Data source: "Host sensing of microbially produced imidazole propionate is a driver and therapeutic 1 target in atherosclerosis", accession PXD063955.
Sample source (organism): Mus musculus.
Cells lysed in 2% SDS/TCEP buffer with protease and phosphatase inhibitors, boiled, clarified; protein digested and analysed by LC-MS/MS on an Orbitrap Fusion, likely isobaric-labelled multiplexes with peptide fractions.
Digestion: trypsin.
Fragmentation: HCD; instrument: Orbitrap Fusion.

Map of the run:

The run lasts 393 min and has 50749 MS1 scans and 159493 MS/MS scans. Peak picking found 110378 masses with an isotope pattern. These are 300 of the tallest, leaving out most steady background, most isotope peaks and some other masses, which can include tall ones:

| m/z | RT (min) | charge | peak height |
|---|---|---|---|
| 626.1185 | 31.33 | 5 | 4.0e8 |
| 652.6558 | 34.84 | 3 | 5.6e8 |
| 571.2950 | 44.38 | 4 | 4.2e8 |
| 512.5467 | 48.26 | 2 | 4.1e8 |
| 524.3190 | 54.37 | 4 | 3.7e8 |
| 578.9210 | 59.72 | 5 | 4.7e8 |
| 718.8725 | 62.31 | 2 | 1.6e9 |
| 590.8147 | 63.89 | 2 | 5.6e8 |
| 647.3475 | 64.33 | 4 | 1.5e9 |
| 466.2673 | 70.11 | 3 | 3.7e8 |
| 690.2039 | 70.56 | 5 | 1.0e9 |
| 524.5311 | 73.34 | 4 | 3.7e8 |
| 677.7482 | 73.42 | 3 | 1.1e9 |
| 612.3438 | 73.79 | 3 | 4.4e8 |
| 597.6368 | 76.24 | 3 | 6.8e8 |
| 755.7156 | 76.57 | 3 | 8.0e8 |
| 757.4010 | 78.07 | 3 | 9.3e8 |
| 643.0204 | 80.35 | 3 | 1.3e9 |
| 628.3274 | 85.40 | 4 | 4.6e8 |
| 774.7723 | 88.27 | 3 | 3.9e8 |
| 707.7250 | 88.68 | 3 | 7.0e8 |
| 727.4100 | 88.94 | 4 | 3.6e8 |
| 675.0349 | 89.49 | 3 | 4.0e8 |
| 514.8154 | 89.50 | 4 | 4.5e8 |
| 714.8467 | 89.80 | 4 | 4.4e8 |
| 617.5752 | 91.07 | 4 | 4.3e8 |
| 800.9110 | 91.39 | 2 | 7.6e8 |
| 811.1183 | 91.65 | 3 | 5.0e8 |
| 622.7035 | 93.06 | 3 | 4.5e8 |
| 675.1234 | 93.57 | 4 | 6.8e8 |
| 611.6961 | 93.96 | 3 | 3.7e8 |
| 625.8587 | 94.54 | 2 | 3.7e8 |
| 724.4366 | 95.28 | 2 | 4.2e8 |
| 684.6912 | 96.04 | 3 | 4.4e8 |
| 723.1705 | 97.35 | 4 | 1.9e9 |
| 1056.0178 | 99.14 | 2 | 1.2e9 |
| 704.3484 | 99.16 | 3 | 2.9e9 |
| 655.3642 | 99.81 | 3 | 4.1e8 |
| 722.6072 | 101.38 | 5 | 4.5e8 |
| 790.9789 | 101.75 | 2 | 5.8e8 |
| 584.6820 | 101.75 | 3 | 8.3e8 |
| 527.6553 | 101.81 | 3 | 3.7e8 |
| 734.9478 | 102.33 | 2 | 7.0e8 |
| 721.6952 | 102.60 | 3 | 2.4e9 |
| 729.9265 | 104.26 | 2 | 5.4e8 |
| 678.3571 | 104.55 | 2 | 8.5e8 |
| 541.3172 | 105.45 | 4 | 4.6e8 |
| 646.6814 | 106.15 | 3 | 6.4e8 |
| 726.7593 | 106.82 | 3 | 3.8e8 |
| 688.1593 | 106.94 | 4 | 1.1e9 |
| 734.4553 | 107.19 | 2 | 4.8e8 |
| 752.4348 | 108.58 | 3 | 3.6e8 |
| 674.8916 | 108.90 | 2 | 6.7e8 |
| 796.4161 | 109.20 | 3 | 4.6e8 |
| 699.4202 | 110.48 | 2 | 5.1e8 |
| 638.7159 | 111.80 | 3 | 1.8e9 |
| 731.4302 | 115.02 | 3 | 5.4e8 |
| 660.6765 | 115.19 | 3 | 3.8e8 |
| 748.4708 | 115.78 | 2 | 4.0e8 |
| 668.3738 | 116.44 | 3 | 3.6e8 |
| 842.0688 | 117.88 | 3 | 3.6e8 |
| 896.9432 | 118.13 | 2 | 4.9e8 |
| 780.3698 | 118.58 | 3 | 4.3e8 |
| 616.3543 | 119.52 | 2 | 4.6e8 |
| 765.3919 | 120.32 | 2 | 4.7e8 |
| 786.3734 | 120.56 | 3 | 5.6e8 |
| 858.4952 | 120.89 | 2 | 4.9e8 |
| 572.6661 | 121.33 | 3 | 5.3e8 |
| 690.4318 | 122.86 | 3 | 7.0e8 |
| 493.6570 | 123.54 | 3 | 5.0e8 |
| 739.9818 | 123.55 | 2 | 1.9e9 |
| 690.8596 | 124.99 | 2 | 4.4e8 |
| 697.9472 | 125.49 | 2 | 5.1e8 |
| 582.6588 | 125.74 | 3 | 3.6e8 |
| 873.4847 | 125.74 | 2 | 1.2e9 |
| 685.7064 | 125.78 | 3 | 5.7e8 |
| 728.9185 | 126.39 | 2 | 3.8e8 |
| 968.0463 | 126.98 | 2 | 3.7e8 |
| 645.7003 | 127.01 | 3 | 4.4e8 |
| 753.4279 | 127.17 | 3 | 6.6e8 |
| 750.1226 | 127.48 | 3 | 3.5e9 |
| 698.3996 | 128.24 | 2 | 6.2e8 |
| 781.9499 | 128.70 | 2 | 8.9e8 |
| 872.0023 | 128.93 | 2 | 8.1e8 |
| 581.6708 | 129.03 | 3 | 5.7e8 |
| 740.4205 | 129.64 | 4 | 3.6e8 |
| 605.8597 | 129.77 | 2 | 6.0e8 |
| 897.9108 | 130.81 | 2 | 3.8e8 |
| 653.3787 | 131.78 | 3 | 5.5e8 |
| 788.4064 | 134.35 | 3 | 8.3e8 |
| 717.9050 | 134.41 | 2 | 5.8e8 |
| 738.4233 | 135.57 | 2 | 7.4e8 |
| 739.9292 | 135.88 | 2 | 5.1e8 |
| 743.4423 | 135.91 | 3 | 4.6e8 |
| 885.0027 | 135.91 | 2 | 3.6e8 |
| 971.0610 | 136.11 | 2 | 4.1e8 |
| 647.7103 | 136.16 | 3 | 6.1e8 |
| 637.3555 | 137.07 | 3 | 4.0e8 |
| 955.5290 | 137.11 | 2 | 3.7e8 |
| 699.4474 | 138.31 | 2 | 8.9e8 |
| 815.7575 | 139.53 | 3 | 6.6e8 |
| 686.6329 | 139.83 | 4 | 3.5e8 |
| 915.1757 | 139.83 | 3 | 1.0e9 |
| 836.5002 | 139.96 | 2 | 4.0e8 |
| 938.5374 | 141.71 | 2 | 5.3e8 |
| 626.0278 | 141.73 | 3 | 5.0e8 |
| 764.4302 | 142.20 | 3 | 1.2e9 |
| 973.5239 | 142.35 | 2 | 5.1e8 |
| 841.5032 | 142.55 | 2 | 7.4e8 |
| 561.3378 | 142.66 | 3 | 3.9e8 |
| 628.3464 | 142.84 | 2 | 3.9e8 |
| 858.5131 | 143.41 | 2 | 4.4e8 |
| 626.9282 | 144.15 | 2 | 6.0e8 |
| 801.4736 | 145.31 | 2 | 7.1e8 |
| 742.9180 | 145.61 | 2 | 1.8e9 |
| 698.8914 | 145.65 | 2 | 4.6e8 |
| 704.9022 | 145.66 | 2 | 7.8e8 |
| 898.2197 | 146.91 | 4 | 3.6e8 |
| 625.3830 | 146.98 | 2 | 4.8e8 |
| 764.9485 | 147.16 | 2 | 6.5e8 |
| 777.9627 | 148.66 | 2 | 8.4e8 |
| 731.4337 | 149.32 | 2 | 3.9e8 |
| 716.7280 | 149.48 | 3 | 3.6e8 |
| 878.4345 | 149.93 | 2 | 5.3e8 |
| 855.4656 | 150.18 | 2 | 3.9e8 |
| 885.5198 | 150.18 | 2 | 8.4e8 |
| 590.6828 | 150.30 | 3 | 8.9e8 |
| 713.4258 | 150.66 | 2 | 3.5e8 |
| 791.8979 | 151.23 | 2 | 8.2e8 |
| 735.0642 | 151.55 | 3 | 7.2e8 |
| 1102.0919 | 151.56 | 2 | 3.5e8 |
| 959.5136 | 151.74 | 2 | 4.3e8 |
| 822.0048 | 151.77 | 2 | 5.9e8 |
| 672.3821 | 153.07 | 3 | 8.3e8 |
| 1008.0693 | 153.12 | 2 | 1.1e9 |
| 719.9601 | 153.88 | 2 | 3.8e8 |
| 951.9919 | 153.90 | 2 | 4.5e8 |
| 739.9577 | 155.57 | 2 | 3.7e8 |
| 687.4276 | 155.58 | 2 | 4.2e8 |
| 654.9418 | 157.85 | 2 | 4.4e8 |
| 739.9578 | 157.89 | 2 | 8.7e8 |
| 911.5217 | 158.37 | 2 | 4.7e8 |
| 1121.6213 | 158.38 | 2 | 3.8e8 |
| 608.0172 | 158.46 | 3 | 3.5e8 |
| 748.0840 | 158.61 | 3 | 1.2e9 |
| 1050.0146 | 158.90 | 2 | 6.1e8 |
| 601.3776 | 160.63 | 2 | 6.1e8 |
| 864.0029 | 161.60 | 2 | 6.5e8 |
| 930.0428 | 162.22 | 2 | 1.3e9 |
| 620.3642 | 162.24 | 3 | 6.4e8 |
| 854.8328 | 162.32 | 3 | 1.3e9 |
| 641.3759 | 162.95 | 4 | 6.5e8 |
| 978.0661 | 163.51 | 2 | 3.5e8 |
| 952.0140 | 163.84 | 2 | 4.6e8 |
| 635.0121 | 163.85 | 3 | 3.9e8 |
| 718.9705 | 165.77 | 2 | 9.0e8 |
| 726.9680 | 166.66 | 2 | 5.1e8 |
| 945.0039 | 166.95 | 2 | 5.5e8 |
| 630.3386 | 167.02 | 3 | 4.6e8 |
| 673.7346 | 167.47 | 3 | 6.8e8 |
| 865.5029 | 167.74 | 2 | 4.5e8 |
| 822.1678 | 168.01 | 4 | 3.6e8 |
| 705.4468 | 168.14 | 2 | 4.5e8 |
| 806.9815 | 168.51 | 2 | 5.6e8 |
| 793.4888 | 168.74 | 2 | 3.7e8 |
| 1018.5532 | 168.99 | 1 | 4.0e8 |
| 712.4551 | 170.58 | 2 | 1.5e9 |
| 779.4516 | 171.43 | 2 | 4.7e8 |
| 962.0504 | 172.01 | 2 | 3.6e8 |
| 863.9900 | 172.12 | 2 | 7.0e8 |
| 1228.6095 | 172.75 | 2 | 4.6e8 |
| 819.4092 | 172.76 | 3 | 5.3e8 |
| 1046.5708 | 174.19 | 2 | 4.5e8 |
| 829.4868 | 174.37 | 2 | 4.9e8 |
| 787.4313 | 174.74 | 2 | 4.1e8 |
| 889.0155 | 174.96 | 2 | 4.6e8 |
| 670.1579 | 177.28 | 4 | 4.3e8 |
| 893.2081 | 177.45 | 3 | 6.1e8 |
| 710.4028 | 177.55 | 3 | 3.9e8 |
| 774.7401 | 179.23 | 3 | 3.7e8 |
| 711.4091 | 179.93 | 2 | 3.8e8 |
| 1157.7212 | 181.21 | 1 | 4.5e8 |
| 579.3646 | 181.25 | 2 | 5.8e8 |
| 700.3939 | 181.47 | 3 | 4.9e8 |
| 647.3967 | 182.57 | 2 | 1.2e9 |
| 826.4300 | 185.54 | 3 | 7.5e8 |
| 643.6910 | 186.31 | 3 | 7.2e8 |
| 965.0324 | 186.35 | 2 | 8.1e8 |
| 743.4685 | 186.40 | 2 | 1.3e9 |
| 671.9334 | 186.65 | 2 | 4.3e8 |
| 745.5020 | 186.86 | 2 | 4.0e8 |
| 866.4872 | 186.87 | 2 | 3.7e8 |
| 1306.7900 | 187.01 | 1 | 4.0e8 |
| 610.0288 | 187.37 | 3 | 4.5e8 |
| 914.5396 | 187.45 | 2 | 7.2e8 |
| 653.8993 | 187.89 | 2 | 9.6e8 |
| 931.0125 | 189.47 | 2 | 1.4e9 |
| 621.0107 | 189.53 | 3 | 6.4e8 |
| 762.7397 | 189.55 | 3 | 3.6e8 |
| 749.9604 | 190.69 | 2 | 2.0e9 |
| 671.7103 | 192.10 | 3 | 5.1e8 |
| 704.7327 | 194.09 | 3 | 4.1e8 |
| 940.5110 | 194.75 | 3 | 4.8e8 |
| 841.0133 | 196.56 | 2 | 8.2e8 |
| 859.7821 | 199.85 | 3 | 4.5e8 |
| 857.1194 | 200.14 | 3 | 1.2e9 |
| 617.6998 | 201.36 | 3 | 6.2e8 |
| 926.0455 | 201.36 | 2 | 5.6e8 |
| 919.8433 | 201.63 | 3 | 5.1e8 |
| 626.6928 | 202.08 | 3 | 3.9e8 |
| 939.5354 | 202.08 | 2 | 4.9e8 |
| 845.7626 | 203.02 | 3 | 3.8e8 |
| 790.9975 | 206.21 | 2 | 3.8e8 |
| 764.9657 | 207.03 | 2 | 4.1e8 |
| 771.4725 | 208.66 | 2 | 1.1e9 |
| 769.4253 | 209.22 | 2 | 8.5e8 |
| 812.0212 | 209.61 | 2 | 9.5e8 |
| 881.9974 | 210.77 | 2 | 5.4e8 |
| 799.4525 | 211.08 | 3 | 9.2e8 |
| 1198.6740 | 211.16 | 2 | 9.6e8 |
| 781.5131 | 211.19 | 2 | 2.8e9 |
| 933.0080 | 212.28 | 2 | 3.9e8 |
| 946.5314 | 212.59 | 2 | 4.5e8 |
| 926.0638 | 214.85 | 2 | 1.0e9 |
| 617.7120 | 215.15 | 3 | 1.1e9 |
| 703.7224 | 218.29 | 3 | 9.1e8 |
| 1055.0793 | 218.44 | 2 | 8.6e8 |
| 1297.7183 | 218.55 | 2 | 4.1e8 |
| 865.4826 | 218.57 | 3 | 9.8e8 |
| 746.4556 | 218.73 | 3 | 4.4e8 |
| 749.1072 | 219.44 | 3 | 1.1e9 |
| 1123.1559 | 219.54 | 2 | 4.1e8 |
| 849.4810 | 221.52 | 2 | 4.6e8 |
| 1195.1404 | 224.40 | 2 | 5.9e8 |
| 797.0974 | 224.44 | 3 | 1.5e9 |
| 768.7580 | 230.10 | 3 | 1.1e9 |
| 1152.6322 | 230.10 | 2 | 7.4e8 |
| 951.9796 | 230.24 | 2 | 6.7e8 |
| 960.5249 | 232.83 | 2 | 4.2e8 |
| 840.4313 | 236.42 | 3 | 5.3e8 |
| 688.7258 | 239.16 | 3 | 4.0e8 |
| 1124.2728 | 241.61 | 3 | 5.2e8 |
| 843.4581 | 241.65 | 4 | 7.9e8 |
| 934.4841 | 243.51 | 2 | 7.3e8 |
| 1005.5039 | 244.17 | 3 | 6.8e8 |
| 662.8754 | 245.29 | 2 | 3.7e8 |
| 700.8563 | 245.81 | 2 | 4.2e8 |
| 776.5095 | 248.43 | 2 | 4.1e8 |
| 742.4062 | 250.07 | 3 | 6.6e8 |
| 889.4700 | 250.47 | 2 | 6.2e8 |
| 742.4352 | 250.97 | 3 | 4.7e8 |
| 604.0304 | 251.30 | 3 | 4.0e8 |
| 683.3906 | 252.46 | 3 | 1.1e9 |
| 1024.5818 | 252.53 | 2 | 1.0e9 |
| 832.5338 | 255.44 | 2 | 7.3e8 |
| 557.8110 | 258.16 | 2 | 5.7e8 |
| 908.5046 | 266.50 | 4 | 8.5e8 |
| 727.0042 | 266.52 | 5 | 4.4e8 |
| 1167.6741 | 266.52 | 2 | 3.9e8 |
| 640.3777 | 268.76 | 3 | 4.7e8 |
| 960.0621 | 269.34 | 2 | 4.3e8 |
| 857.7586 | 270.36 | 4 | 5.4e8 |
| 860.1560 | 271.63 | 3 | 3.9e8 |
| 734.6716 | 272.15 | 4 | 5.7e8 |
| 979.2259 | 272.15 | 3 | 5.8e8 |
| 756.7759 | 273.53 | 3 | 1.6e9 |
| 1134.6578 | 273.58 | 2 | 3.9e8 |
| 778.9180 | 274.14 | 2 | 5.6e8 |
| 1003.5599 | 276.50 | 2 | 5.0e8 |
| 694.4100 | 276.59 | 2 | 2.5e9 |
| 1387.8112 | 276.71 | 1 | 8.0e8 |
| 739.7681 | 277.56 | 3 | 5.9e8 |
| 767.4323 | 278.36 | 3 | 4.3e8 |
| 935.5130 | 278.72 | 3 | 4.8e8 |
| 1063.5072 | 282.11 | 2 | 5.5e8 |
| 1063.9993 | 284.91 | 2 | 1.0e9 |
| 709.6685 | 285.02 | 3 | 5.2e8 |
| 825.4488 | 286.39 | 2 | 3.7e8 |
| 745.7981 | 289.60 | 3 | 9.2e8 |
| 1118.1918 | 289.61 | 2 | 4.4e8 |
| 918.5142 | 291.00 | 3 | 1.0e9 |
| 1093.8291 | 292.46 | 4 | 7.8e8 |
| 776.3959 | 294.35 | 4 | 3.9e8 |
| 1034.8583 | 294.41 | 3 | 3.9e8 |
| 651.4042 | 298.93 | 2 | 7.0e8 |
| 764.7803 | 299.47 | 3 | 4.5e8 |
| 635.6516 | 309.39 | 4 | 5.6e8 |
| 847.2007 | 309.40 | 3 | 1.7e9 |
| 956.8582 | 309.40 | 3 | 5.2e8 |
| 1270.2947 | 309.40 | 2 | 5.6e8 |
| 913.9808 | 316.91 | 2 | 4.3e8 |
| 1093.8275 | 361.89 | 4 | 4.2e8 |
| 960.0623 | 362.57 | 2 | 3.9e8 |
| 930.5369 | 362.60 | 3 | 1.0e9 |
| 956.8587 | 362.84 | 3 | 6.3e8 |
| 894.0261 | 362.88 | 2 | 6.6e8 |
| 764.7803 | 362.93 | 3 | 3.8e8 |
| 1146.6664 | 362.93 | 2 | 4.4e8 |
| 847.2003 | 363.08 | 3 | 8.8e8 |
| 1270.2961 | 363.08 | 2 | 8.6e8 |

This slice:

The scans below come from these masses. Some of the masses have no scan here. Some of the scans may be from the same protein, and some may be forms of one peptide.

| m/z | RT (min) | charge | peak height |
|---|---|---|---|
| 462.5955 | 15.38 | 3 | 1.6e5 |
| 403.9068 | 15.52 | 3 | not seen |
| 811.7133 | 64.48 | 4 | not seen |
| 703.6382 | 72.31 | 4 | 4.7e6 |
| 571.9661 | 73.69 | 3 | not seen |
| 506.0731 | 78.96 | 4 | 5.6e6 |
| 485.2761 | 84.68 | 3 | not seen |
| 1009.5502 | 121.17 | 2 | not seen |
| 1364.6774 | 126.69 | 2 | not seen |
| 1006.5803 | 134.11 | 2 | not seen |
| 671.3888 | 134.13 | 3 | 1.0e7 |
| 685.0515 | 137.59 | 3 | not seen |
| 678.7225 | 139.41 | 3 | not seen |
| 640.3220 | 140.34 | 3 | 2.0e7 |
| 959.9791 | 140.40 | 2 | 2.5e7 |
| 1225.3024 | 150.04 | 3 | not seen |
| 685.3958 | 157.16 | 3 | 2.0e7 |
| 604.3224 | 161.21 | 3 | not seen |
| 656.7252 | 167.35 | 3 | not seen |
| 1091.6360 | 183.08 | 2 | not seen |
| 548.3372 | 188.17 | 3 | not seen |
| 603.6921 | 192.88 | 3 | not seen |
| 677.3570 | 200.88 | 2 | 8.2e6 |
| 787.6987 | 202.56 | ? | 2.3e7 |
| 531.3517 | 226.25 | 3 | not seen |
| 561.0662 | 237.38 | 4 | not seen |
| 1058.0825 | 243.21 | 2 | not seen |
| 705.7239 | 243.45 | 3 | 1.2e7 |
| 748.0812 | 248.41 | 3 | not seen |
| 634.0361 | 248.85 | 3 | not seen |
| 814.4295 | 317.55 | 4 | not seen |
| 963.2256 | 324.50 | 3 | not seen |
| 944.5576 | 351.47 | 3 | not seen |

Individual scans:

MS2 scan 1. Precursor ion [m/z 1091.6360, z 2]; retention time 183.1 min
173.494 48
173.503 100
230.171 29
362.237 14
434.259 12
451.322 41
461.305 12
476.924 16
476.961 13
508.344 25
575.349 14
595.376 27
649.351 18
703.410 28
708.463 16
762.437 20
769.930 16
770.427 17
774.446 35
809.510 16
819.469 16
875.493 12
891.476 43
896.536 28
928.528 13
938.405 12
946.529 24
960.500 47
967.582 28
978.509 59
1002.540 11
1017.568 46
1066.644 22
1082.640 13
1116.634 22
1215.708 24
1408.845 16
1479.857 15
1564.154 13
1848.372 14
Candidate sequences:
#1 [TMTpro]-GVNQATAAVVASTISGK[TMTpro] 99%
Marked peaks:
- 1017.568: b8
- 451.322: y1
- 774.446: b5
- 896.536: y6
- 703.410: b4
- 967.582: y7
- 595.376: y3
- 508.344: y2
- 946.529: b7
- 1215.708: b10
- 1116.634: b9
- 1066.644: y8
- 809.510: y5
- 708.463: y4
- 1408.845: y12
- 362.237: b1
- 575.349: b3
- 928.528: b7-18
- 1082.640: precursor-18^2
- 461.305: b2
- 875.493: b6

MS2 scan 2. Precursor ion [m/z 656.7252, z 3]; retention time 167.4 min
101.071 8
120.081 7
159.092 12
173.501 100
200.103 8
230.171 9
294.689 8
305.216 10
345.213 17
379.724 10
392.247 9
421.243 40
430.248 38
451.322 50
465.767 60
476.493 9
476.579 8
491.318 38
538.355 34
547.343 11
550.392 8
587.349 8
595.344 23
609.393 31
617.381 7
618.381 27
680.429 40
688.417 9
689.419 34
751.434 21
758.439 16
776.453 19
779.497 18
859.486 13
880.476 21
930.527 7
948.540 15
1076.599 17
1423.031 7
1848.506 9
Candidate sequences:
#1 [TMTpro]-EIAASTAQLVAASK[TMTpro] 99%
Marked peaks:
- 451.322: y1
- 680.429: y4
- 538.355: y2
- 689.419: b4
- 609.393: y3
- 618.381: b3
- 776.453: b5
- 779.497: y5
- 1076.599: b8
- 758.439: b5-18
- 948.540: b7
- 859.486: b6-18
- 547.343: b2
- 305.216: cleaved tag
- 101.071: immonium Q
- 930.527: b7-18

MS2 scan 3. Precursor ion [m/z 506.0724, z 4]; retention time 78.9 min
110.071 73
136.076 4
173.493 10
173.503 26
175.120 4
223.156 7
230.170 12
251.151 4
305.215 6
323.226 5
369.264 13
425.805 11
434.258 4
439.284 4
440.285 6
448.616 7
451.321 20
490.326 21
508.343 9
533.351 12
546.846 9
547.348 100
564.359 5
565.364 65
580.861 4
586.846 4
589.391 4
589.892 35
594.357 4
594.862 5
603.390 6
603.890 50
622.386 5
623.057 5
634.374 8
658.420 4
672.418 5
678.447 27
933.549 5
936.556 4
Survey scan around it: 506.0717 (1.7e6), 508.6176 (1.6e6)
Candidate sequences:
#1 [TMTpro]-K[TMTpro]IENIHIGGK[TMTpro] 99%
Marked peaks:
- 547.348: b4^2
- 110.071: immonium H
- 565.364: y3
- 603.890: b5^2
- 678.447: y4
- 490.326: b3^2
- 451.321: y1
- 369.264: b1^2
- 425.805: b2^2
- 508.343: y2
- 634.374: y9-17^2
- 448.616: b6^3
- 223.156: int(IH-28)
- 305.215: cleaved tag
- 672.418: b6^2
- 251.151: int(IH)

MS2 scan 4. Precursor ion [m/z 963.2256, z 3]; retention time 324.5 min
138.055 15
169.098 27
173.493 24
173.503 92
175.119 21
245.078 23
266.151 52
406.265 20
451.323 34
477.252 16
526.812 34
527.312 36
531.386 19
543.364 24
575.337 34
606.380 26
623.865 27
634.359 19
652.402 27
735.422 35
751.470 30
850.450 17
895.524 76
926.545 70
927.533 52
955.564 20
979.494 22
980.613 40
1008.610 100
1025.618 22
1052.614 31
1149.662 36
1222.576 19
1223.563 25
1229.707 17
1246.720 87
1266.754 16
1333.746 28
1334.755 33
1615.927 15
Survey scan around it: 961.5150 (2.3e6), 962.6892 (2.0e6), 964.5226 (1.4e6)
Candidate sequences:
#1 [TMTpro]-TVFVSGLPPAPALSPPPPSLDLAALR 90%
Marked peaks:
- 1008.610: b7
- 1246.720: y12
- 895.524: b6
- 266.151: int(PPA)
- 980.613: a7
- 527.312: y10^2 isotope
- 1149.662: y11
- 575.337: y11^2
- 526.812: y10^2
- 1334.755: y13 isotope
- 1052.614: y10
- 751.470: b4
- 1333.746: y13
- 169.098: int(PA)
- 652.402: b3
- 623.865: y12^2
- 543.364: y5
- 175.119: y1
- 955.564: y9
- 406.265: b1

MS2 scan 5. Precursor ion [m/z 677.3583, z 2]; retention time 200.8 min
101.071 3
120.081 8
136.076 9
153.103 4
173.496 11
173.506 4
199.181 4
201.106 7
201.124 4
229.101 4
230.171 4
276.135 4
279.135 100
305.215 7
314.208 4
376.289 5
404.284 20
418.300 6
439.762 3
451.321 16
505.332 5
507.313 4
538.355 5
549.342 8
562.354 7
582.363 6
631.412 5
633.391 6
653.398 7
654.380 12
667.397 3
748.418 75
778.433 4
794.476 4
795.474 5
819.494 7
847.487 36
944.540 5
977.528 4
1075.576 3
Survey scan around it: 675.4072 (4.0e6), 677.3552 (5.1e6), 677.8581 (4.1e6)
Candidate sequences:
#1 [TMTpro]-VTGADVPMPY 99%
Marked peaks:
- 279.135: y2
- 748.418: b5
- 847.487: b6
- 404.284: b1
- 136.076: immonium Y
- 305.215: cleaved tag
- 201.106: int(PM-28)
- 562.354: b3
- 819.494: a6
- 633.391: b4
- 944.540: b7
- 376.289: a1
- 505.332: b2
- 229.101: int(PM)
- 1075.576: b8

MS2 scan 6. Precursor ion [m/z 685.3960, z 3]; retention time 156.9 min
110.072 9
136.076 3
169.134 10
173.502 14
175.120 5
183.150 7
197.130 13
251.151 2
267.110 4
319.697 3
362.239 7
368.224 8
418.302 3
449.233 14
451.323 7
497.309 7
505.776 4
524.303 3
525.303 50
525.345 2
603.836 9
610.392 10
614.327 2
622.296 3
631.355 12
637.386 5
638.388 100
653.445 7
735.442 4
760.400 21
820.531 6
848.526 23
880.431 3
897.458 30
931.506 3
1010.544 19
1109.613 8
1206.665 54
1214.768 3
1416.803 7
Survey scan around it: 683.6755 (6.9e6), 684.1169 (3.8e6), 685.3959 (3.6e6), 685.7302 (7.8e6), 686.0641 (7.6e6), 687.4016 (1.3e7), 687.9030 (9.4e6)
Candidate sequences:
#1 [TMTpro]-GYIPIPVIHEQNITR 99%
Marked peaks:
- 638.388: b3
- 1206.665: y10
- 525.303: b2
- 897.458: y7
- 848.526: b5
- 760.400: y6
- 1010.544: y8
- 449.233: y7^2
- 197.130: int(PV)
- 631.355: y5
- 169.134: int(PV-28)
- 610.392: a3
- 110.072: immonium H
- 603.836: y10^2
- 1109.613: y9
- 1416.803: y12
- 497.309: a2
- 362.239: b1
- 820.531: a5
- 175.120: y1
- 735.442: b4
- 505.776: y8^2
- 267.110: int(HE)
- 136.076: immonium Y
- 880.431: y7-17
- 614.327: y5-17
- 251.151: int(IH)

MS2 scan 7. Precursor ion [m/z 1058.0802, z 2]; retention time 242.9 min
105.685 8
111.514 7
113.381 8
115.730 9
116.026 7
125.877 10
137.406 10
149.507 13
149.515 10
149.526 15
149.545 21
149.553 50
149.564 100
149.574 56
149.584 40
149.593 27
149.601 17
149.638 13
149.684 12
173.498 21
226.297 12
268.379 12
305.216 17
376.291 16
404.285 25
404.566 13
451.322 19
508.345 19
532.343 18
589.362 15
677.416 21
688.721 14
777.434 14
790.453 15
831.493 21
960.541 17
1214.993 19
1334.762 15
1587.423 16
Candidate sequences:
#1 [TMTpro]-VQGLEQAVDSFEGK[TMTpro] 90%
Marked peaks:
- 404.285: b1
- 831.493: b5
- 508.345: y2
- 451.322: y1
- 532.343: b2
- 305.216: cleaved tag
- 376.291: a1
- 589.362: b3

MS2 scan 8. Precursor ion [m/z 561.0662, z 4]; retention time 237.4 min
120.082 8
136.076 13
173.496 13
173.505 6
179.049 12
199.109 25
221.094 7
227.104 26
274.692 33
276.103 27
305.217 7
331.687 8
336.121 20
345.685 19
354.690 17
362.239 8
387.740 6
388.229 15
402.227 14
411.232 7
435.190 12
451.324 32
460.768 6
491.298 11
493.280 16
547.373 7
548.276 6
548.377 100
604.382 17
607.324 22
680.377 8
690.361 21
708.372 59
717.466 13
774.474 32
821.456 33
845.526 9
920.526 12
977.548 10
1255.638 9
Candidate sequences:
#1 [TMTpro]-GMNTLVGYDLVPEPK[TMTpro] 99%
Marked peaks:
- 548.377: y2
- 708.372: b4
- 821.456: b5
- 274.692: y2^2
- 451.324: y1
- 774.474: y4
- 227.104: int(PE)
- 199.109: int(PE-28)
- 607.324: b3
- 690.361: b4-18
- 336.121: int(GYD)
- 493.280: b2
- 136.076: immonium Y
- 435.190: int(VGYD)
- 920.526: b6
- 977.548: b7
- 1255.638: b9
- 362.239: b1
- 680.377: a4
- 221.094: int(GY)
- 305.217: cleaved tag
- 387.740: y4^2

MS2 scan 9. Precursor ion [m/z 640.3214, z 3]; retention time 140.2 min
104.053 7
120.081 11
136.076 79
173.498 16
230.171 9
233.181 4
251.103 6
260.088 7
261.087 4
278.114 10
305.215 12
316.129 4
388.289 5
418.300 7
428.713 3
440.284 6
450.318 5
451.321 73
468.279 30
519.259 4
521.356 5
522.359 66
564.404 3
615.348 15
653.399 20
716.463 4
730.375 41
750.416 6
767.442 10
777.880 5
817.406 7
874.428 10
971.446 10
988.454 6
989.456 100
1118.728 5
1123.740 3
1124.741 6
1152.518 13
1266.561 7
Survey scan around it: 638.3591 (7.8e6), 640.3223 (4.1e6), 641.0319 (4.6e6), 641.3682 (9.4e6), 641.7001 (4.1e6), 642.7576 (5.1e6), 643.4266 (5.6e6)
Candidate sequences:
#1 [TMTpro]-YFDSGDYNMAK[TMTpro] 99%
Marked peaks:
- 989.456: b6
- 136.076: immonium Y
- 451.321: y1
- 522.359: y2
- 730.375: b3
- 468.279: b1
- 653.399: y3
- 615.348: b2
- 1152.518: b7
- 305.215: cleaved tag
- 120.081: immonium F
- 874.428: b5
- 767.442: y4
- 971.446: b6-18
- 278.114: int(YN)
- 1266.561: b8
- 817.406: b4
- 260.088: int(DSG)
- 104.053: immonium M
- 440.284: a1
- 750.416: y4-17

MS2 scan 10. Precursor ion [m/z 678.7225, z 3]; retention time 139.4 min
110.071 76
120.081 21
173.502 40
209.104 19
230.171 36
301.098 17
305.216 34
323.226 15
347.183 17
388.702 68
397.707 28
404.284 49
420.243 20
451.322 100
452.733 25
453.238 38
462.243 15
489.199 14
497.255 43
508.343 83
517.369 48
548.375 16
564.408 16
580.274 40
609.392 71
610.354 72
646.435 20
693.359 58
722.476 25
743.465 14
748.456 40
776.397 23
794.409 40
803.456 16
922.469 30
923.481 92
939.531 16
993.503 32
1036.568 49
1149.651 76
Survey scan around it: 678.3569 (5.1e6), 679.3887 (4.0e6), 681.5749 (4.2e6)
Candidate sequences:
#1 [TMTpro]-SAFPSEILHAPEK[TMTpro] 99%
Marked peaks:
- 451.322: y1
- 923.481: b6
- 1149.651: b8
- 110.071: immonium H
- 610.354: b3
- 1036.568: b7
- 748.456: y4
- 305.216: cleaved tag
- 120.081: immonium F

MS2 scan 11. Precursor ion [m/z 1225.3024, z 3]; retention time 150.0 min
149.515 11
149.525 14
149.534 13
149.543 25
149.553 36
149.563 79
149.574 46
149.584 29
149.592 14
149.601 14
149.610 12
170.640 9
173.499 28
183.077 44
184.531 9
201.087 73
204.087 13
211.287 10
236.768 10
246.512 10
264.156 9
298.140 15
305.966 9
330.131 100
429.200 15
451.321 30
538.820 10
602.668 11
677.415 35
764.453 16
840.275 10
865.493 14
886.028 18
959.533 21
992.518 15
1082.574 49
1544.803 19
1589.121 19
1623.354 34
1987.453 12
Candidate sequences:
#1 [Acetyl]-SAEVPEAASAEEQK[TMTpro]EMEDK[TMTpro]VTSPEK[TMTpro] 90%
Marked peaks:
- 330.131: b3
- 201.087: b2
- 183.077: b2-18
- 677.415: y3
- 1623.354: y21^2
- 451.321: y1
- 764.453: y4
- 429.200: b4
- 298.140: int(PEA)
- 865.493: y5

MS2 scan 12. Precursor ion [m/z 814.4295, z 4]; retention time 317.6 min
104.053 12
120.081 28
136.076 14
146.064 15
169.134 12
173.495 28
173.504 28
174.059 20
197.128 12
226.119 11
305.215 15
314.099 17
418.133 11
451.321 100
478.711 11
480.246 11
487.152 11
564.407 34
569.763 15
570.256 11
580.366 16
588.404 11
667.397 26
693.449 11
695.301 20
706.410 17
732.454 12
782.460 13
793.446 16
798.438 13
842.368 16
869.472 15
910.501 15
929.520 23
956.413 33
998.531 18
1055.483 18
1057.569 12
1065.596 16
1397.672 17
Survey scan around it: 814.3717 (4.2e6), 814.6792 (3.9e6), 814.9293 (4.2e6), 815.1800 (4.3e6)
Candidate sequences:
#1 [TMTpro]-DDC[Carbamidomethyl]FNVTLQPPVGELLSPVAMSEK[TMTpro] 90%
Marked peaks:
- 451.321: y1
- 956.413: b5
- 120.081: immonium F
- 667.397: y3
- 929.520: y15^2
- 695.301: b3
- 1055.483: b6
- 1397.672: b9
- 842.368: b4
- 1065.596: y7
- 580.366: y2
- 305.215: cleaved tag
- 869.472: y5
- 798.438: y4
- 197.128: int(PV)
- 104.053: immonium M
- 169.134: int(PV-28)
- 226.119: int(QP)
- 480.246: int(PPVGE)

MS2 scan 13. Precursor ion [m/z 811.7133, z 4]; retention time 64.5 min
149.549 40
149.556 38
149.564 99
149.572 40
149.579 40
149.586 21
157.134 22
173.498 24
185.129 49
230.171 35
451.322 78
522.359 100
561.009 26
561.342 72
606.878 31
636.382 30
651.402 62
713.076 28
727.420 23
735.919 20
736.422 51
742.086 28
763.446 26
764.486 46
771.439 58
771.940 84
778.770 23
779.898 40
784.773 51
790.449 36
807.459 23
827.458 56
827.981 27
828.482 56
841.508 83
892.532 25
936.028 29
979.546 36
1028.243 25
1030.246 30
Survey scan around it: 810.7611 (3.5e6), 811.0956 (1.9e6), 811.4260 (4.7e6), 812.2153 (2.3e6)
Candidate sequences:
#1 [TMTpro]-K[TMTpro]GPENK[TMTpro]DPQTESQQLEAK[TMTpro] 99%
Marked peaks:
- 522.359: y2
- 841.508: b7^2
- 451.322: y1
- 561.342: b7^3
- 651.402: y3
- 827.458: b14^3
- 784.773: b13^3
- 764.486: y4
- 636.382: b9^3
- 713.076: b11^3
- 742.086: b12^3
- 807.459: precursor-17^4

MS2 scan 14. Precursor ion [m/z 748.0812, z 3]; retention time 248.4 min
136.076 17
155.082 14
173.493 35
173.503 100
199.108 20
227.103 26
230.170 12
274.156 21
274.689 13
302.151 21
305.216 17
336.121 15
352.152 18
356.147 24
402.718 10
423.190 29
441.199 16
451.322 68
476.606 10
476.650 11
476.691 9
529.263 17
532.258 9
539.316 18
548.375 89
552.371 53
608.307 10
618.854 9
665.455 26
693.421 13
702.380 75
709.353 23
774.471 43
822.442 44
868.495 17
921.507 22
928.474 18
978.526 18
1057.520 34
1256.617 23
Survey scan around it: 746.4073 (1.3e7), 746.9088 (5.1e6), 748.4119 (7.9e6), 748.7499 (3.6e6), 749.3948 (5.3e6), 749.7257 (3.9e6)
Relative to scan 8, this peptide measures about 0.99 Da heavier. Recurring here: that scan's y1, y2, y2^2 and y4. Moved by the same mass: scan 8's b3 to 608.307, b4 to 709.353, b5 to 822.442, b6 to 921.507, b7 to 978.526.
Candidate sequences:
#1 [TMTpro]-GMN[Deamidated]TLVGYDLVPEPK[TMTpro] 95%
Marked peaks:
- 548.375: y2
- 451.322: y1
- 822.442: b5
- 774.471: y4
- 227.103: int(PE)
- 1256.617: b9
- 709.353: b4
- 921.507: b6
- 199.108: int(PE-28)
- 978.526: b7
- 136.076: immonium Y
- 305.216: cleaved tag
- 336.121: int(GYD)
- 274.689: y2^2
- 608.307: b3

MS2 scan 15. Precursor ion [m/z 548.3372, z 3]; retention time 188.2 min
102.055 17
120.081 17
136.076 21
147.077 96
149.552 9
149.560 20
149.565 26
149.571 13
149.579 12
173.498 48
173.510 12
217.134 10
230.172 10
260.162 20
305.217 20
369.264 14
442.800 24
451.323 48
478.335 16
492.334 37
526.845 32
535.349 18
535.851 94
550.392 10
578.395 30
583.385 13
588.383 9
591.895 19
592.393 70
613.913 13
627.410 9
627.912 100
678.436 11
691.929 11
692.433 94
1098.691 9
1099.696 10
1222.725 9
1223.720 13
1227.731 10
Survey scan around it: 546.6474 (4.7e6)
Candidate sequences:
#1 [TMTpro]-K[TMTpro]FVSLAELQ 99%
Marked peaks:
- 627.912: b6^2
- 147.077: y1
- 535.851: b4^2
- 692.433: b7^2
- 592.393: b5^2
- 492.334: b3^2
- 526.845: b4-18^2
- 442.800: b2^2
- 260.162: y2
- 305.217: cleaved tag
- 120.081: immonium F
- 102.055: immonium E
- 369.264: b1^2
- 583.385: b5-18^2

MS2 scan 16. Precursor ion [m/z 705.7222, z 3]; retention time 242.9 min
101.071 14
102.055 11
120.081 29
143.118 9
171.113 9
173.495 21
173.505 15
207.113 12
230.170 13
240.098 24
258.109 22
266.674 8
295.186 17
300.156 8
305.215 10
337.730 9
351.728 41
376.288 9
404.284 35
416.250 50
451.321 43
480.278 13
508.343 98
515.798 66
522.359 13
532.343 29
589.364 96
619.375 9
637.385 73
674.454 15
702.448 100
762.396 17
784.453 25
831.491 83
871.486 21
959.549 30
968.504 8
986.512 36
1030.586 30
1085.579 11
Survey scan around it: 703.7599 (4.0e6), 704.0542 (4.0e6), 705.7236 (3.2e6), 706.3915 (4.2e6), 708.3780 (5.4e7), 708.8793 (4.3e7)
The same neutral mass as scan 7, at another charge and at about the same time. Recurring here: scan 7's b1, b2, b3, b5, y1 and y2.
Candidate sequences:
#1 [TMTpro]-VQGLEQAVDSFEGK[TMTpro] 99%
Marked peaks:
- 702.448: b4
- 508.343: y2
- 589.364: b3
- 831.491: b5
- 637.385: y3
- 451.321: y1
- 986.512: y6
- 404.284: b1
- 1030.586: b7
- 959.549: b6
- 120.081: immonium F
- 532.343: b2
- 784.453: y4
- 240.098: int(EQ-18)
- 258.109: int(EQ)
- 871.486: y5
- 674.454: a4
- 101.071: immonium Q
- 1085.579: y7
- 102.055: immonium E
- 305.215: cleaved tag
- 619.375: y3-18
- 143.118: int(GL-28)
- 171.113: int(GL)
- 376.288: a1
- 968.504: y6-18
- 300.156: int(GLE)

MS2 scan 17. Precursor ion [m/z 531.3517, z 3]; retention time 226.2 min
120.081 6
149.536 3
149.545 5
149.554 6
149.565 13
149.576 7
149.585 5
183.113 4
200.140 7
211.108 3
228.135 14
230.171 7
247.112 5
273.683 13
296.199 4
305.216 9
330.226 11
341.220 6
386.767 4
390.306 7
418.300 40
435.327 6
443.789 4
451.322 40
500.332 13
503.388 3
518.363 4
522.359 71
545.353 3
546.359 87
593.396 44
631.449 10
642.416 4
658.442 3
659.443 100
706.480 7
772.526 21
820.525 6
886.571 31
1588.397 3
Candidate sequences:
#1 [TMTpro]-LQILNLAAK[TMTpro] 99%
Marked peaks:
- 659.443: b3
- 546.359: b2
- 522.359: y2
- 593.396: y3
- 451.322: y1
- 418.300: b1
- 886.571: b5
- 772.526: b4
- 228.135: int(LN)
- 631.449: a3
- 305.216: cleaved tag
- 200.140: int(LN-28)
- 390.306: a1
- 706.480: y4
- 341.220: int(ILN)
- 820.525: y5
- 518.363: a2
- 642.416: b3-17

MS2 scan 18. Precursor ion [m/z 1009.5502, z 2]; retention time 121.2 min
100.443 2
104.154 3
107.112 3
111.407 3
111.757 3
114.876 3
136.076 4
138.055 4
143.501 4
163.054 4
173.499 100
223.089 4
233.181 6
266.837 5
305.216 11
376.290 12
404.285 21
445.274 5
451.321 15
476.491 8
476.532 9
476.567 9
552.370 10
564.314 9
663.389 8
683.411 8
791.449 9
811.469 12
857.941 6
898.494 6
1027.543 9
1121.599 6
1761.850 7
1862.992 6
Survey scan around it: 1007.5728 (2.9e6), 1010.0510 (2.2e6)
Candidate sequences:
#1 [TMTpro]-VC[Carbamidomethyl]VQTVESGAMTK[TMTpro] 99%
Marked peaks:
- 404.285: b1
- 451.321: y1
- 376.290: a1
- 811.469: y5
- 305.216: cleaved tag
- 552.370: y2
- 564.314: b2
- 791.449: b4
- 1027.543: y7
- 663.389: b3
- 683.411: y3
- 898.494: y6

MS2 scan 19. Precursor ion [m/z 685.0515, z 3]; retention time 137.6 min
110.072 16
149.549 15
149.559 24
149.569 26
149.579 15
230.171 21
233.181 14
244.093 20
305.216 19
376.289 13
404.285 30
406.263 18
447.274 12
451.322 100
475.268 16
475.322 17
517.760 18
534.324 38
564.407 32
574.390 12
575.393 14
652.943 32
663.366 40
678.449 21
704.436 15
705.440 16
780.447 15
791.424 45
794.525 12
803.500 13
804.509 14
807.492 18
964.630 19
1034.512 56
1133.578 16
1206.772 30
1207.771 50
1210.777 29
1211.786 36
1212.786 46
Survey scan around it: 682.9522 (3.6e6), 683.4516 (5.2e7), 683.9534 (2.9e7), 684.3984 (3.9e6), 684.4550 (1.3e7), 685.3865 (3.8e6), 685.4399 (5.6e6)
Candidate sequences:
#1 [TMTpro]-TQEQQDVLENLK[TMTpro] 99%
Marked peaks:
- 451.322: y1
- 1034.512: b6
- 791.424: b4
- 663.366: b3
- 534.324: b2
- 564.407: y2
- 678.449: y3
- 305.216: cleaved tag
- 406.263: b1
- 807.492: y4
- 1133.578: b7

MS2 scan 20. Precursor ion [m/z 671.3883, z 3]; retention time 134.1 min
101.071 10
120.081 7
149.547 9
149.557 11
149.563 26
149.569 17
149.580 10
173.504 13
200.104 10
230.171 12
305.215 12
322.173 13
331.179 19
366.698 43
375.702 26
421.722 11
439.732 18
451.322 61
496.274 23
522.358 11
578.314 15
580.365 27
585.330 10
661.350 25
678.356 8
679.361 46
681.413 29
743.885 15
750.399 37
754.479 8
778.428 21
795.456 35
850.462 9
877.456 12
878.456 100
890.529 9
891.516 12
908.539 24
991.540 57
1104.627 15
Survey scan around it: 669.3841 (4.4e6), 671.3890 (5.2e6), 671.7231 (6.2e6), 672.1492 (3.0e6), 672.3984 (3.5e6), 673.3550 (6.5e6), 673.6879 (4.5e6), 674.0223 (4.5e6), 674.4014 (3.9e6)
Candidate sequences:
#1 [TMTpro]-EGSTAQLIINTEK[TMTpro] 99%
Marked peaks:
- 878.456: b6
- 451.322: y1
- 991.540: b7
- 679.361: b4
- 750.399: b5
- 795.456: y4
- 681.413: y3
- 580.365: y2
- 661.350: b4-18
- 908.539: y5
- 778.428: y4-17
- 578.314: b3
- 1104.627: b8
- 891.516: y5-17
- 305.215: cleaved tag
- 200.104: int(AQ)
- 101.071: immonium Q
- 850.462: a6
- 890.529: y5-18

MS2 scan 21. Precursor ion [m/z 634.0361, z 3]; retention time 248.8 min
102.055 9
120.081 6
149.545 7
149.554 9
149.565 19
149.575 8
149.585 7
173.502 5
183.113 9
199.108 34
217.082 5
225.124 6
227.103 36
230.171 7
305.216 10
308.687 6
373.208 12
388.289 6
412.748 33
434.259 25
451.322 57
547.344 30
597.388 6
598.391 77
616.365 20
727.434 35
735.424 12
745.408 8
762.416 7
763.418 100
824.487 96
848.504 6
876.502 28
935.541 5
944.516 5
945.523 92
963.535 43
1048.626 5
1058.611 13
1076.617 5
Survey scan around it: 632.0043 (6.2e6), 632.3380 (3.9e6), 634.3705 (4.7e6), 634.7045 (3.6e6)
Candidate sequences: unidentified

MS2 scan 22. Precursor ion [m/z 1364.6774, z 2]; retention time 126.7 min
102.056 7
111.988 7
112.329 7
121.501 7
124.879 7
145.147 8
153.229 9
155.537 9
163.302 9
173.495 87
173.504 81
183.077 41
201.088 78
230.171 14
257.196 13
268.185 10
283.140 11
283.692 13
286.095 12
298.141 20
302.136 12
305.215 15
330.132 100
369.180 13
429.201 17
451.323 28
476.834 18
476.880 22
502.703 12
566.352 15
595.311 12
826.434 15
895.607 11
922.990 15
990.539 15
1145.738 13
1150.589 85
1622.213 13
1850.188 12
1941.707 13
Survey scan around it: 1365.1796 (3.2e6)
Compared with scan 11, the neutral mass is about 945.55 Da lighter. Recurring here: that scan's b2, b3, b4 and y1. Moved by the same mass, divided by the ion's charge: scan 11's y21^2 to 1150.589 (y15^2 here).
Candidate sequences:
#1 [Acetyl]-SAEVPEAASAEEQK[TMTpro]EMEDK[TMTpro] 90%
Marked peaks:
- 330.132: b3
- 1150.589: y15^2
- 201.088: b2
- 183.077: b2-18
- 451.323: y1
- 298.141: int(PEA)
- 429.201: b4
- 566.352: y2
- 826.434: y4
- 305.215: cleaved tag
- 922.990: y10^2
- 369.180: int(PEAA)
- 302.136: a3
- 102.056: a1

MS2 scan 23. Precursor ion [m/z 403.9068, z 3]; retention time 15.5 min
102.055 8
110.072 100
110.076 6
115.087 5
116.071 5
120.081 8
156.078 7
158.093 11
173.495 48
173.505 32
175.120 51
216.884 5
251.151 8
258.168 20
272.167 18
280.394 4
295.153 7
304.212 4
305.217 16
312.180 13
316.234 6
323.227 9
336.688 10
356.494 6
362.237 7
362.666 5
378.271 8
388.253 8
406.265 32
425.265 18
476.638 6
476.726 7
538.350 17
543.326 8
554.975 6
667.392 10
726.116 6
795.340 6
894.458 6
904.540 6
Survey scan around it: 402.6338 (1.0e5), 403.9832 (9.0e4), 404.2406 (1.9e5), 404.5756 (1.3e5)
Candidate sequences:
#1 [TMTpro]-THELLHR 99%
Marked peaks:
- 110.072: immonium H
- 175.120: y1
- 406.265: b1
- 272.167: b2^2
- 425.265: y3
- 538.350: y4
- 305.217: cleaved tag
- 312.180: y2
- 158.093: y1-17
- 336.688: b3^2
- 667.392: y5
- 378.271: a1
- 102.055: immonium E
- 543.326: b2
- 251.151: int(LH)
- 295.153: y2-17

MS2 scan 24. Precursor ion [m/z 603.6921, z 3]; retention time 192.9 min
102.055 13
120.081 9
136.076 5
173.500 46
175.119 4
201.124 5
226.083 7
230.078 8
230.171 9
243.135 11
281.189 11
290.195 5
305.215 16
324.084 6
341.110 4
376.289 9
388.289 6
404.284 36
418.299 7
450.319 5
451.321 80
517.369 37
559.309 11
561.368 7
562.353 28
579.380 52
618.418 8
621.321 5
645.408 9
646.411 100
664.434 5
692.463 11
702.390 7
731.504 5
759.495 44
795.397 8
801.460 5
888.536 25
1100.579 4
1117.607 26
Candidate sequences:
#1 [TMTpro]-VLELENDLQK[TMTpro] 99%
Marked peaks:
- 646.411: b3
- 451.321: y1
- 579.380: y2
- 759.495: b4
- 517.369: b2
- 404.284: b1
- 562.353: y2-17
- 1117.607: b7
- 888.536: b5
- 305.215: cleaved tag
- 102.055: immonium E
- 243.135: int(LE)
- 692.463: y3
- 376.289: a1
- 618.418: a3
- 230.078: int(ND)
- 561.368: y2-18
- 731.504: a4
- 290.195: y2^2
- 1100.579: b7-17

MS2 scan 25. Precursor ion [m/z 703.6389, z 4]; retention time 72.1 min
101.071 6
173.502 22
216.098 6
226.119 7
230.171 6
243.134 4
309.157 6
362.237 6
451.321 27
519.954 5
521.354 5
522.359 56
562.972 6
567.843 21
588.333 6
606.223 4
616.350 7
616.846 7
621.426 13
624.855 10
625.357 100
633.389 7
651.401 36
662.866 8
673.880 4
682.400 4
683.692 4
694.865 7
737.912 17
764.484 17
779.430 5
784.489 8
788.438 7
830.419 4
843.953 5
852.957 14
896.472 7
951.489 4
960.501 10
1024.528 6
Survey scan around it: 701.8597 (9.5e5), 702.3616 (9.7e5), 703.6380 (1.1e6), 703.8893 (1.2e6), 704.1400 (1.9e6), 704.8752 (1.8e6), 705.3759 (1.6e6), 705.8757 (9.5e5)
Compared with scan 13, the neutral mass is about 432.30 Da lighter. Shared peaks include scan 13's y1, y2, y3 and y4. Moved by the same mass, divided by the ion's charge: scan 13's b7^2 to 625.357 (b6^2 here).
Candidate sequences:
#1 [TMTpro]-GPENK[TMTpro]DPQTESQQLEAK[TMTpro] 99%
Marked peaks:
- 625.357: b6^2
- 522.359: y2
- 651.401: y3
- 451.321: y1
- 567.843: b5^2
- 737.912: b8^2
- 764.484: y4
- 852.957: b10^2
- 960.501: b12^2
- 226.119: int(PQ)
- 896.472: b11^2
- 616.846: b6-17^2
- 633.389: y3-18
- 788.438: b9^2
- 616.350: b6-18^2
- 1024.528: b13^2
- 362.237: b1
- 101.071: immonium Q
- 216.098: int(SQ)
- 588.333: b3
- 843.953: b10-18^2
- 779.430: b9-18^2
- 243.134: int(LE)
- 673.880: b7^2
- 951.489: b12-18^2

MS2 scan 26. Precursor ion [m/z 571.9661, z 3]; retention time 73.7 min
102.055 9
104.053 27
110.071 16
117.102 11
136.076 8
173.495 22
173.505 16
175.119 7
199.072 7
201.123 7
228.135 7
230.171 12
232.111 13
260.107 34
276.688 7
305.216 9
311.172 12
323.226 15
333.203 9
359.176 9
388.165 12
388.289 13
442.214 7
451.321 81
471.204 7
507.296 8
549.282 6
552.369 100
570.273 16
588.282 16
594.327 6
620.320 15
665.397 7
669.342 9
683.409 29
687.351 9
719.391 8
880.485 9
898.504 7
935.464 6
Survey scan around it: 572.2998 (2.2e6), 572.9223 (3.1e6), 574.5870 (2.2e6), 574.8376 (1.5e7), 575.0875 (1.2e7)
Compared with scan 18, the neutral mass is about 304.21 Da lighter. The peaks in common include that scan's y1, y2, y3 and y6. Moved by the same mass: scan 18's b2 to 260.107, b3 to 359.176.
Candidate sequences:
#1 VC[Carbamidomethyl]VQTVESGAMTK[TMTpro] 99%
Marked peaks:
- 552.369: y2
- 451.321: y1
- 260.107: b2
- 683.409: y3
- 104.053: immonium M
- 570.273: b5-18
- 588.282: b5
- 232.111: a2
- 388.165: int(C[Carbamidomethyl]VQ)
- 669.342: b6-18
- 305.216: cleaved tag
- 102.055: immonium E
- 359.176: b3
- 687.351: b6
- 333.203: y3-18^2
- 880.485: y6-18
- 719.391: y11-17^2
- 276.688: y2^2
- 665.397: y3-18
- 201.123: int(TV)
- 228.135: int(VQ)
- 898.504: y6

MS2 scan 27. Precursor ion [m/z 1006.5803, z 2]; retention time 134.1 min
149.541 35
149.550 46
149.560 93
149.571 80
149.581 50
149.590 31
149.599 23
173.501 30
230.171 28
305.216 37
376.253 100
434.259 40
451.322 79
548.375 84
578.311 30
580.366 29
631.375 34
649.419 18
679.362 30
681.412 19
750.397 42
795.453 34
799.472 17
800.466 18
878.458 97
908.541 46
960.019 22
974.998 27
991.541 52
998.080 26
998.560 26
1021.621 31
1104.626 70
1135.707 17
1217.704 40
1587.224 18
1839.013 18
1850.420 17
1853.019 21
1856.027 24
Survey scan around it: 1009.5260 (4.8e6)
The same neutral mass as scan 20, in a different charge state and at about the same time. The peaks in common include scan 20's b6, b7, b8, y1, y2, y3, y4 and y5.
Candidate sequences:
#1 [TMTpro]-EGSTAQLIINTEK[TMTpro] 99%
Marked peaks:
- 878.458: b6
- 451.322: y1
- 1104.626: b8
- 991.541: b7
- 908.541: y5
- 750.397: b5
- 1217.704: b9
- 434.259: b1
- 305.216: cleaved tag
- 795.453: y4
- 1021.621: y6
- 679.362: b4
- 578.311: b3
- 580.366: y2
- 681.412: y3

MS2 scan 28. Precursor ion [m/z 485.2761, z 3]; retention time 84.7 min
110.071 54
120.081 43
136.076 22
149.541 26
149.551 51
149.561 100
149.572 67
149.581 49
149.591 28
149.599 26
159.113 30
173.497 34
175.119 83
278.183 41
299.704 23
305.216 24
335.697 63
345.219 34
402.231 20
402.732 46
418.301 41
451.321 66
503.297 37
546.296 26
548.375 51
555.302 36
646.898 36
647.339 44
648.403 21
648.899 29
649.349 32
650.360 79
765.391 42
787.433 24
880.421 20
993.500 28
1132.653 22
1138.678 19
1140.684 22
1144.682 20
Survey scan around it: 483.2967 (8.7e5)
Candidate sequences:
#1 [TMTpro]-RLN[Deamidated]DFASAVR 99%
Marked peaks:
- 175.119: y1
- 650.360: y6
- 402.732: b4^2
- 120.081: immonium F
- 765.391: y7
- 503.297: y5
- 555.302: b7^2
- 993.500: y9
- 546.296: b7-18^2
- 787.433: b4-17
- 305.216: cleaved tag
- 880.421: y8

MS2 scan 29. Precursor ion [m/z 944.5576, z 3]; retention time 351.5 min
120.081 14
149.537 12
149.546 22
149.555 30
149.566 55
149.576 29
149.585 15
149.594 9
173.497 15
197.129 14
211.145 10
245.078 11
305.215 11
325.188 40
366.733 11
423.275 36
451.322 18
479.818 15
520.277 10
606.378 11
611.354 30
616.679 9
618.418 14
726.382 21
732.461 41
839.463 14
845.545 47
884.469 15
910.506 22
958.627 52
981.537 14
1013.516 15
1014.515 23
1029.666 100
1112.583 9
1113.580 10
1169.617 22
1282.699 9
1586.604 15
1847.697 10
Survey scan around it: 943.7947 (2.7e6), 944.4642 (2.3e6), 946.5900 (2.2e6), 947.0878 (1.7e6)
Candidate sequences:
#1 [TMTpro]-TLVNLLAPLNPVLSTAALDC[Carbamidomethyl]K[TMTpro] 99%
Marked peaks:
- 1029.666: b7
- 958.627: b6
- 845.545: b5
- 732.461: b4
- 325.188: int(PLN)
- 611.354: y2
- 910.506: y5
- 1169.617: y8
- 726.382: y3
- 451.322: y1
- 981.537: y6
- 618.418: b3
- 839.463: y4
- 197.129: int(PV)
- 305.215: cleaved tag
- 211.145: int(PL)
- 1282.699: y9
Likely also present: [TMTpro]-SLTYDEVISFVPPPLDQEEMES (3+), giving b3 606.378, b5 884.469, b6 1013.516, b7 1112.583

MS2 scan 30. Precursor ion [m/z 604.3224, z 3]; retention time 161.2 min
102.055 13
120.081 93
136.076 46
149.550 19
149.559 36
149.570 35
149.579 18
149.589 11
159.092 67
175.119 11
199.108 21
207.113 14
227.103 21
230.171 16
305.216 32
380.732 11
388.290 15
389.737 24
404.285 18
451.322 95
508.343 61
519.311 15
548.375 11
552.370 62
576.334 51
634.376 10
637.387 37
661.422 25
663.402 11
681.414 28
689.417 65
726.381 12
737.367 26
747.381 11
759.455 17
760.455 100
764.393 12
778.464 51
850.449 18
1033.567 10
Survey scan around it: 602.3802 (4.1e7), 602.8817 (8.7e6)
Compared with scan 16, the neutral mass is about 304.20 Da lighter. Recurring here: that scan's y1, y2 and y3. Moved by the same mass: scan 16's b7 to 726.381.
Candidate sequences:
#1 VQGLEQAVDSFEGK[TMTpro] 80%
Marked peaks:
- 451.322: y1
- 120.081: immonium F
- 508.343: y2
- 637.387: y3
- 305.216: cleaved tag
- 102.055: immonium E
- 726.381: b7

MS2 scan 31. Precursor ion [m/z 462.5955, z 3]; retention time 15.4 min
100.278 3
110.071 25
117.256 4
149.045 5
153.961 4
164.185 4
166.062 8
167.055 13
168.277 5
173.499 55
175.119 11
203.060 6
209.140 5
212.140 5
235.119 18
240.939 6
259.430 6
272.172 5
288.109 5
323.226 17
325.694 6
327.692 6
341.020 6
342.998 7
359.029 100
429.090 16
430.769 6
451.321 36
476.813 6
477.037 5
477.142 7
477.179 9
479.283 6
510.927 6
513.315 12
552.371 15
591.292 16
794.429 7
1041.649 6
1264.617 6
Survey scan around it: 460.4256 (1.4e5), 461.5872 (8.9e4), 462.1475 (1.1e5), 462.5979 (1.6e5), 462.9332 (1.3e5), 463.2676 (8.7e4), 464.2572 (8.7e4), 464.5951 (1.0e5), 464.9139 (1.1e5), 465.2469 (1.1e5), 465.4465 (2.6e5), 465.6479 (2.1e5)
Candidate sequences:
#1 [TMTpro]-SSLGSHQLPR 60%
Marked peaks:
- 110.071: immonium H
- 513.315: y4
- 175.119: y1
- 794.429: y7
- 479.283: b2
- 325.694: y5^2
- 272.172: y2

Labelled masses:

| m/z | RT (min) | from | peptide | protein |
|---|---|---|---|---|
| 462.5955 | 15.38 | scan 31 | [TMTpro]-SSLGSHQLPR (uncertain) | Bag3, if the peptide is right |
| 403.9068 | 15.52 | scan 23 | [TMTpro]-THELLHR | Ap3b1 |
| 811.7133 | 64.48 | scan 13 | [TMTpro]-K[TMTpro]GPENK[TMTpro]DPQTESQQLEAK[TMTpro] | Bag3 |
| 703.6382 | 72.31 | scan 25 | [TMTpro]-GPENK[TMTpro]DPQTESQQLEAK[TMTpro] | Bag3 |
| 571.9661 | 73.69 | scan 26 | VC[Carbamidomethyl]VQTVESGAMTK[TMTpro] | Idh2 |
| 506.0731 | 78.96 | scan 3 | [TMTpro]-K[TMTpro]IENIHIGGK[TMTpro] | Ap3b1 |
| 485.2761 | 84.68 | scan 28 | [TMTpro]-RLN[Deamidated]DFASAVR | Cox5a |
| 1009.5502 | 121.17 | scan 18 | [TMTpro]-VC[Carbamidomethyl]VQTVESGAMTK[TMTpro] | Idh2 |
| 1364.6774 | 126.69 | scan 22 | [Acetyl]-SAEVPEAASAEEQK[TMTpro]EMEDK[TMTpro] | Arpp19 |
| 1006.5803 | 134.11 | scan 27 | [TMTpro]-EGSTAQLIINTEK[TMTpro] | Ap3b1 |
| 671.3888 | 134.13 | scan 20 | [TMTpro]-EGSTAQLIINTEK[TMTpro] | Ap3b1 |
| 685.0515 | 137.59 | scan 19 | [TMTpro]-TQEQQDVLENLK[TMTpro] | Hip1 |
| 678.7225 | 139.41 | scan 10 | [TMTpro]-SAFPSEILHAPEK[TMTpro] | Ephx1 |
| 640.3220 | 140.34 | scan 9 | [TMTpro]-YFDSGDYNMAK[TMTpro] | Arpp19 (or a close relative) |
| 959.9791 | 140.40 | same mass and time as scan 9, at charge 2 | [TMTpro]-YFDSGDYNMAK[TMTpro] | Arpp19 (or a close relative) |
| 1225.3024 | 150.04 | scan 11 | [Acetyl]-SAEVPEAASAEEQK[TMTpro]EMEDK[TMTpro]VTSPEK[TMTpro] | Arpp19 |
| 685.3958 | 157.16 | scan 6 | [TMTpro]-GYIPIPVIHEQNITR | Bag3 |
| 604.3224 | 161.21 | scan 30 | VQGLEQAVDSFEGK[TMTpro] (uncertain) | Bag3, if the peptide is right |
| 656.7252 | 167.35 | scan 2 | [TMTpro]-EIAASTAQLVAASK[TMTpro] | Hip1 (or a close relative) |
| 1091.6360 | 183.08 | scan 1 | [TMTpro]-GVNQATAAVVASTISGK[TMTpro] | Hip1 |
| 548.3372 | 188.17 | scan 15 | [TMTpro]-K[TMTpro]FVSLAELQ | Ephx1 |
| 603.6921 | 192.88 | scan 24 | [TMTpro]-VLELENDLQK[TMTpro] | Hip1 |
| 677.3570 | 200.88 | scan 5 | [TMTpro]-VTGADVPMPY | Pdhb |
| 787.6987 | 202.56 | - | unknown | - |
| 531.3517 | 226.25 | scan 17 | [TMTpro]-LQILNLAAK[TMTpro] | Ap3b1 |
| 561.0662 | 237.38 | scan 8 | [TMTpro]-GMNTLVGYDLVPEPK[TMTpro] | Cox5a |
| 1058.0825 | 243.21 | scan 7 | [TMTpro]-VQGLEQAVDSFEGK[TMTpro] | Bag3 |
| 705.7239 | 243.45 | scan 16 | [TMTpro]-VQGLEQAVDSFEGK[TMTpro] | Bag3 |
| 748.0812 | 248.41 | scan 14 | [TMTpro]-GMN[Deamidated]TLVGYDLVPEPK[TMTpro] | Cox5a |
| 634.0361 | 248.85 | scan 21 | unknown | - |
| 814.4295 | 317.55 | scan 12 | [TMTpro]-DDC[Carbamidomethyl]FNVTLQPPVGELLSPVAMSEK[TMTpro] | Ap3b1 |
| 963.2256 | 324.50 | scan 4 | [TMTpro]-TVFVSGLPPAPALSPPPPSLDLAALR | Mrps30 |
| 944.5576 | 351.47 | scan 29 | [TMTpro]-TLVNLLAPLNPVLSTAALDC[Carbamidomethyl]K[TMTpro] | Mrps30 |

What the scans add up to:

- Scans 1, 2, 19 and 24: 4 peptides of Huntingtin-interacting protein 1 (Hip1, Q8VD75). These scans cover residues 520-531, 901-914, 933-949 and 979-988 of its 1029 residues. 1 of the peptides could also come from a close relative.
- Scans 3, 12, 17, 20, 23 and 27: 5 peptides of AP-3 complex subunit beta-1 (Ap3b1, Q9Z1T1). These scans cover residues 535-543, 881-887, 924-933, 979-1002 and 1075-1087 of its 1105 residues.
- Scans 4 and 29: 2 peptides of Large ribosomal subunit protein mL65 (Mrps30, Q9D0G0). These scans cover residues 112-137 and 177-197 of its 442 residues.
- Scans 6, 7, 13, 16 and 25: 4 peptides of BAG family molecular chaperone regulator 3 (Bag3, Q9JLV1). These scans cover residues 210-224, 437-450 and 540-557 of its 577 residues. Scans 30 and 31 may belong here too.
- Scans 8, 14 and 28: 2 peptides of Cytochrome c oxidase subunit 5A, mitochondrial (Cox5a, P12787). These scans cover residues 69-83 and 94-103 of its 146 residues.
- Scans 9, 11 and 22: 3 peptides of cAMP-regulated phosphoprotein 19 (Arpp19, P56212). These scans cover residues 2-26 and 59-69 of its 112 residues. 1 of the peptides could also come from a close relative.
- Scans 10 and 15: 2 peptides of Epoxide hydrolase 1 (Ephx1, Q9D379). These scans cover residues 399-411 and 447-455 of its 455 residues.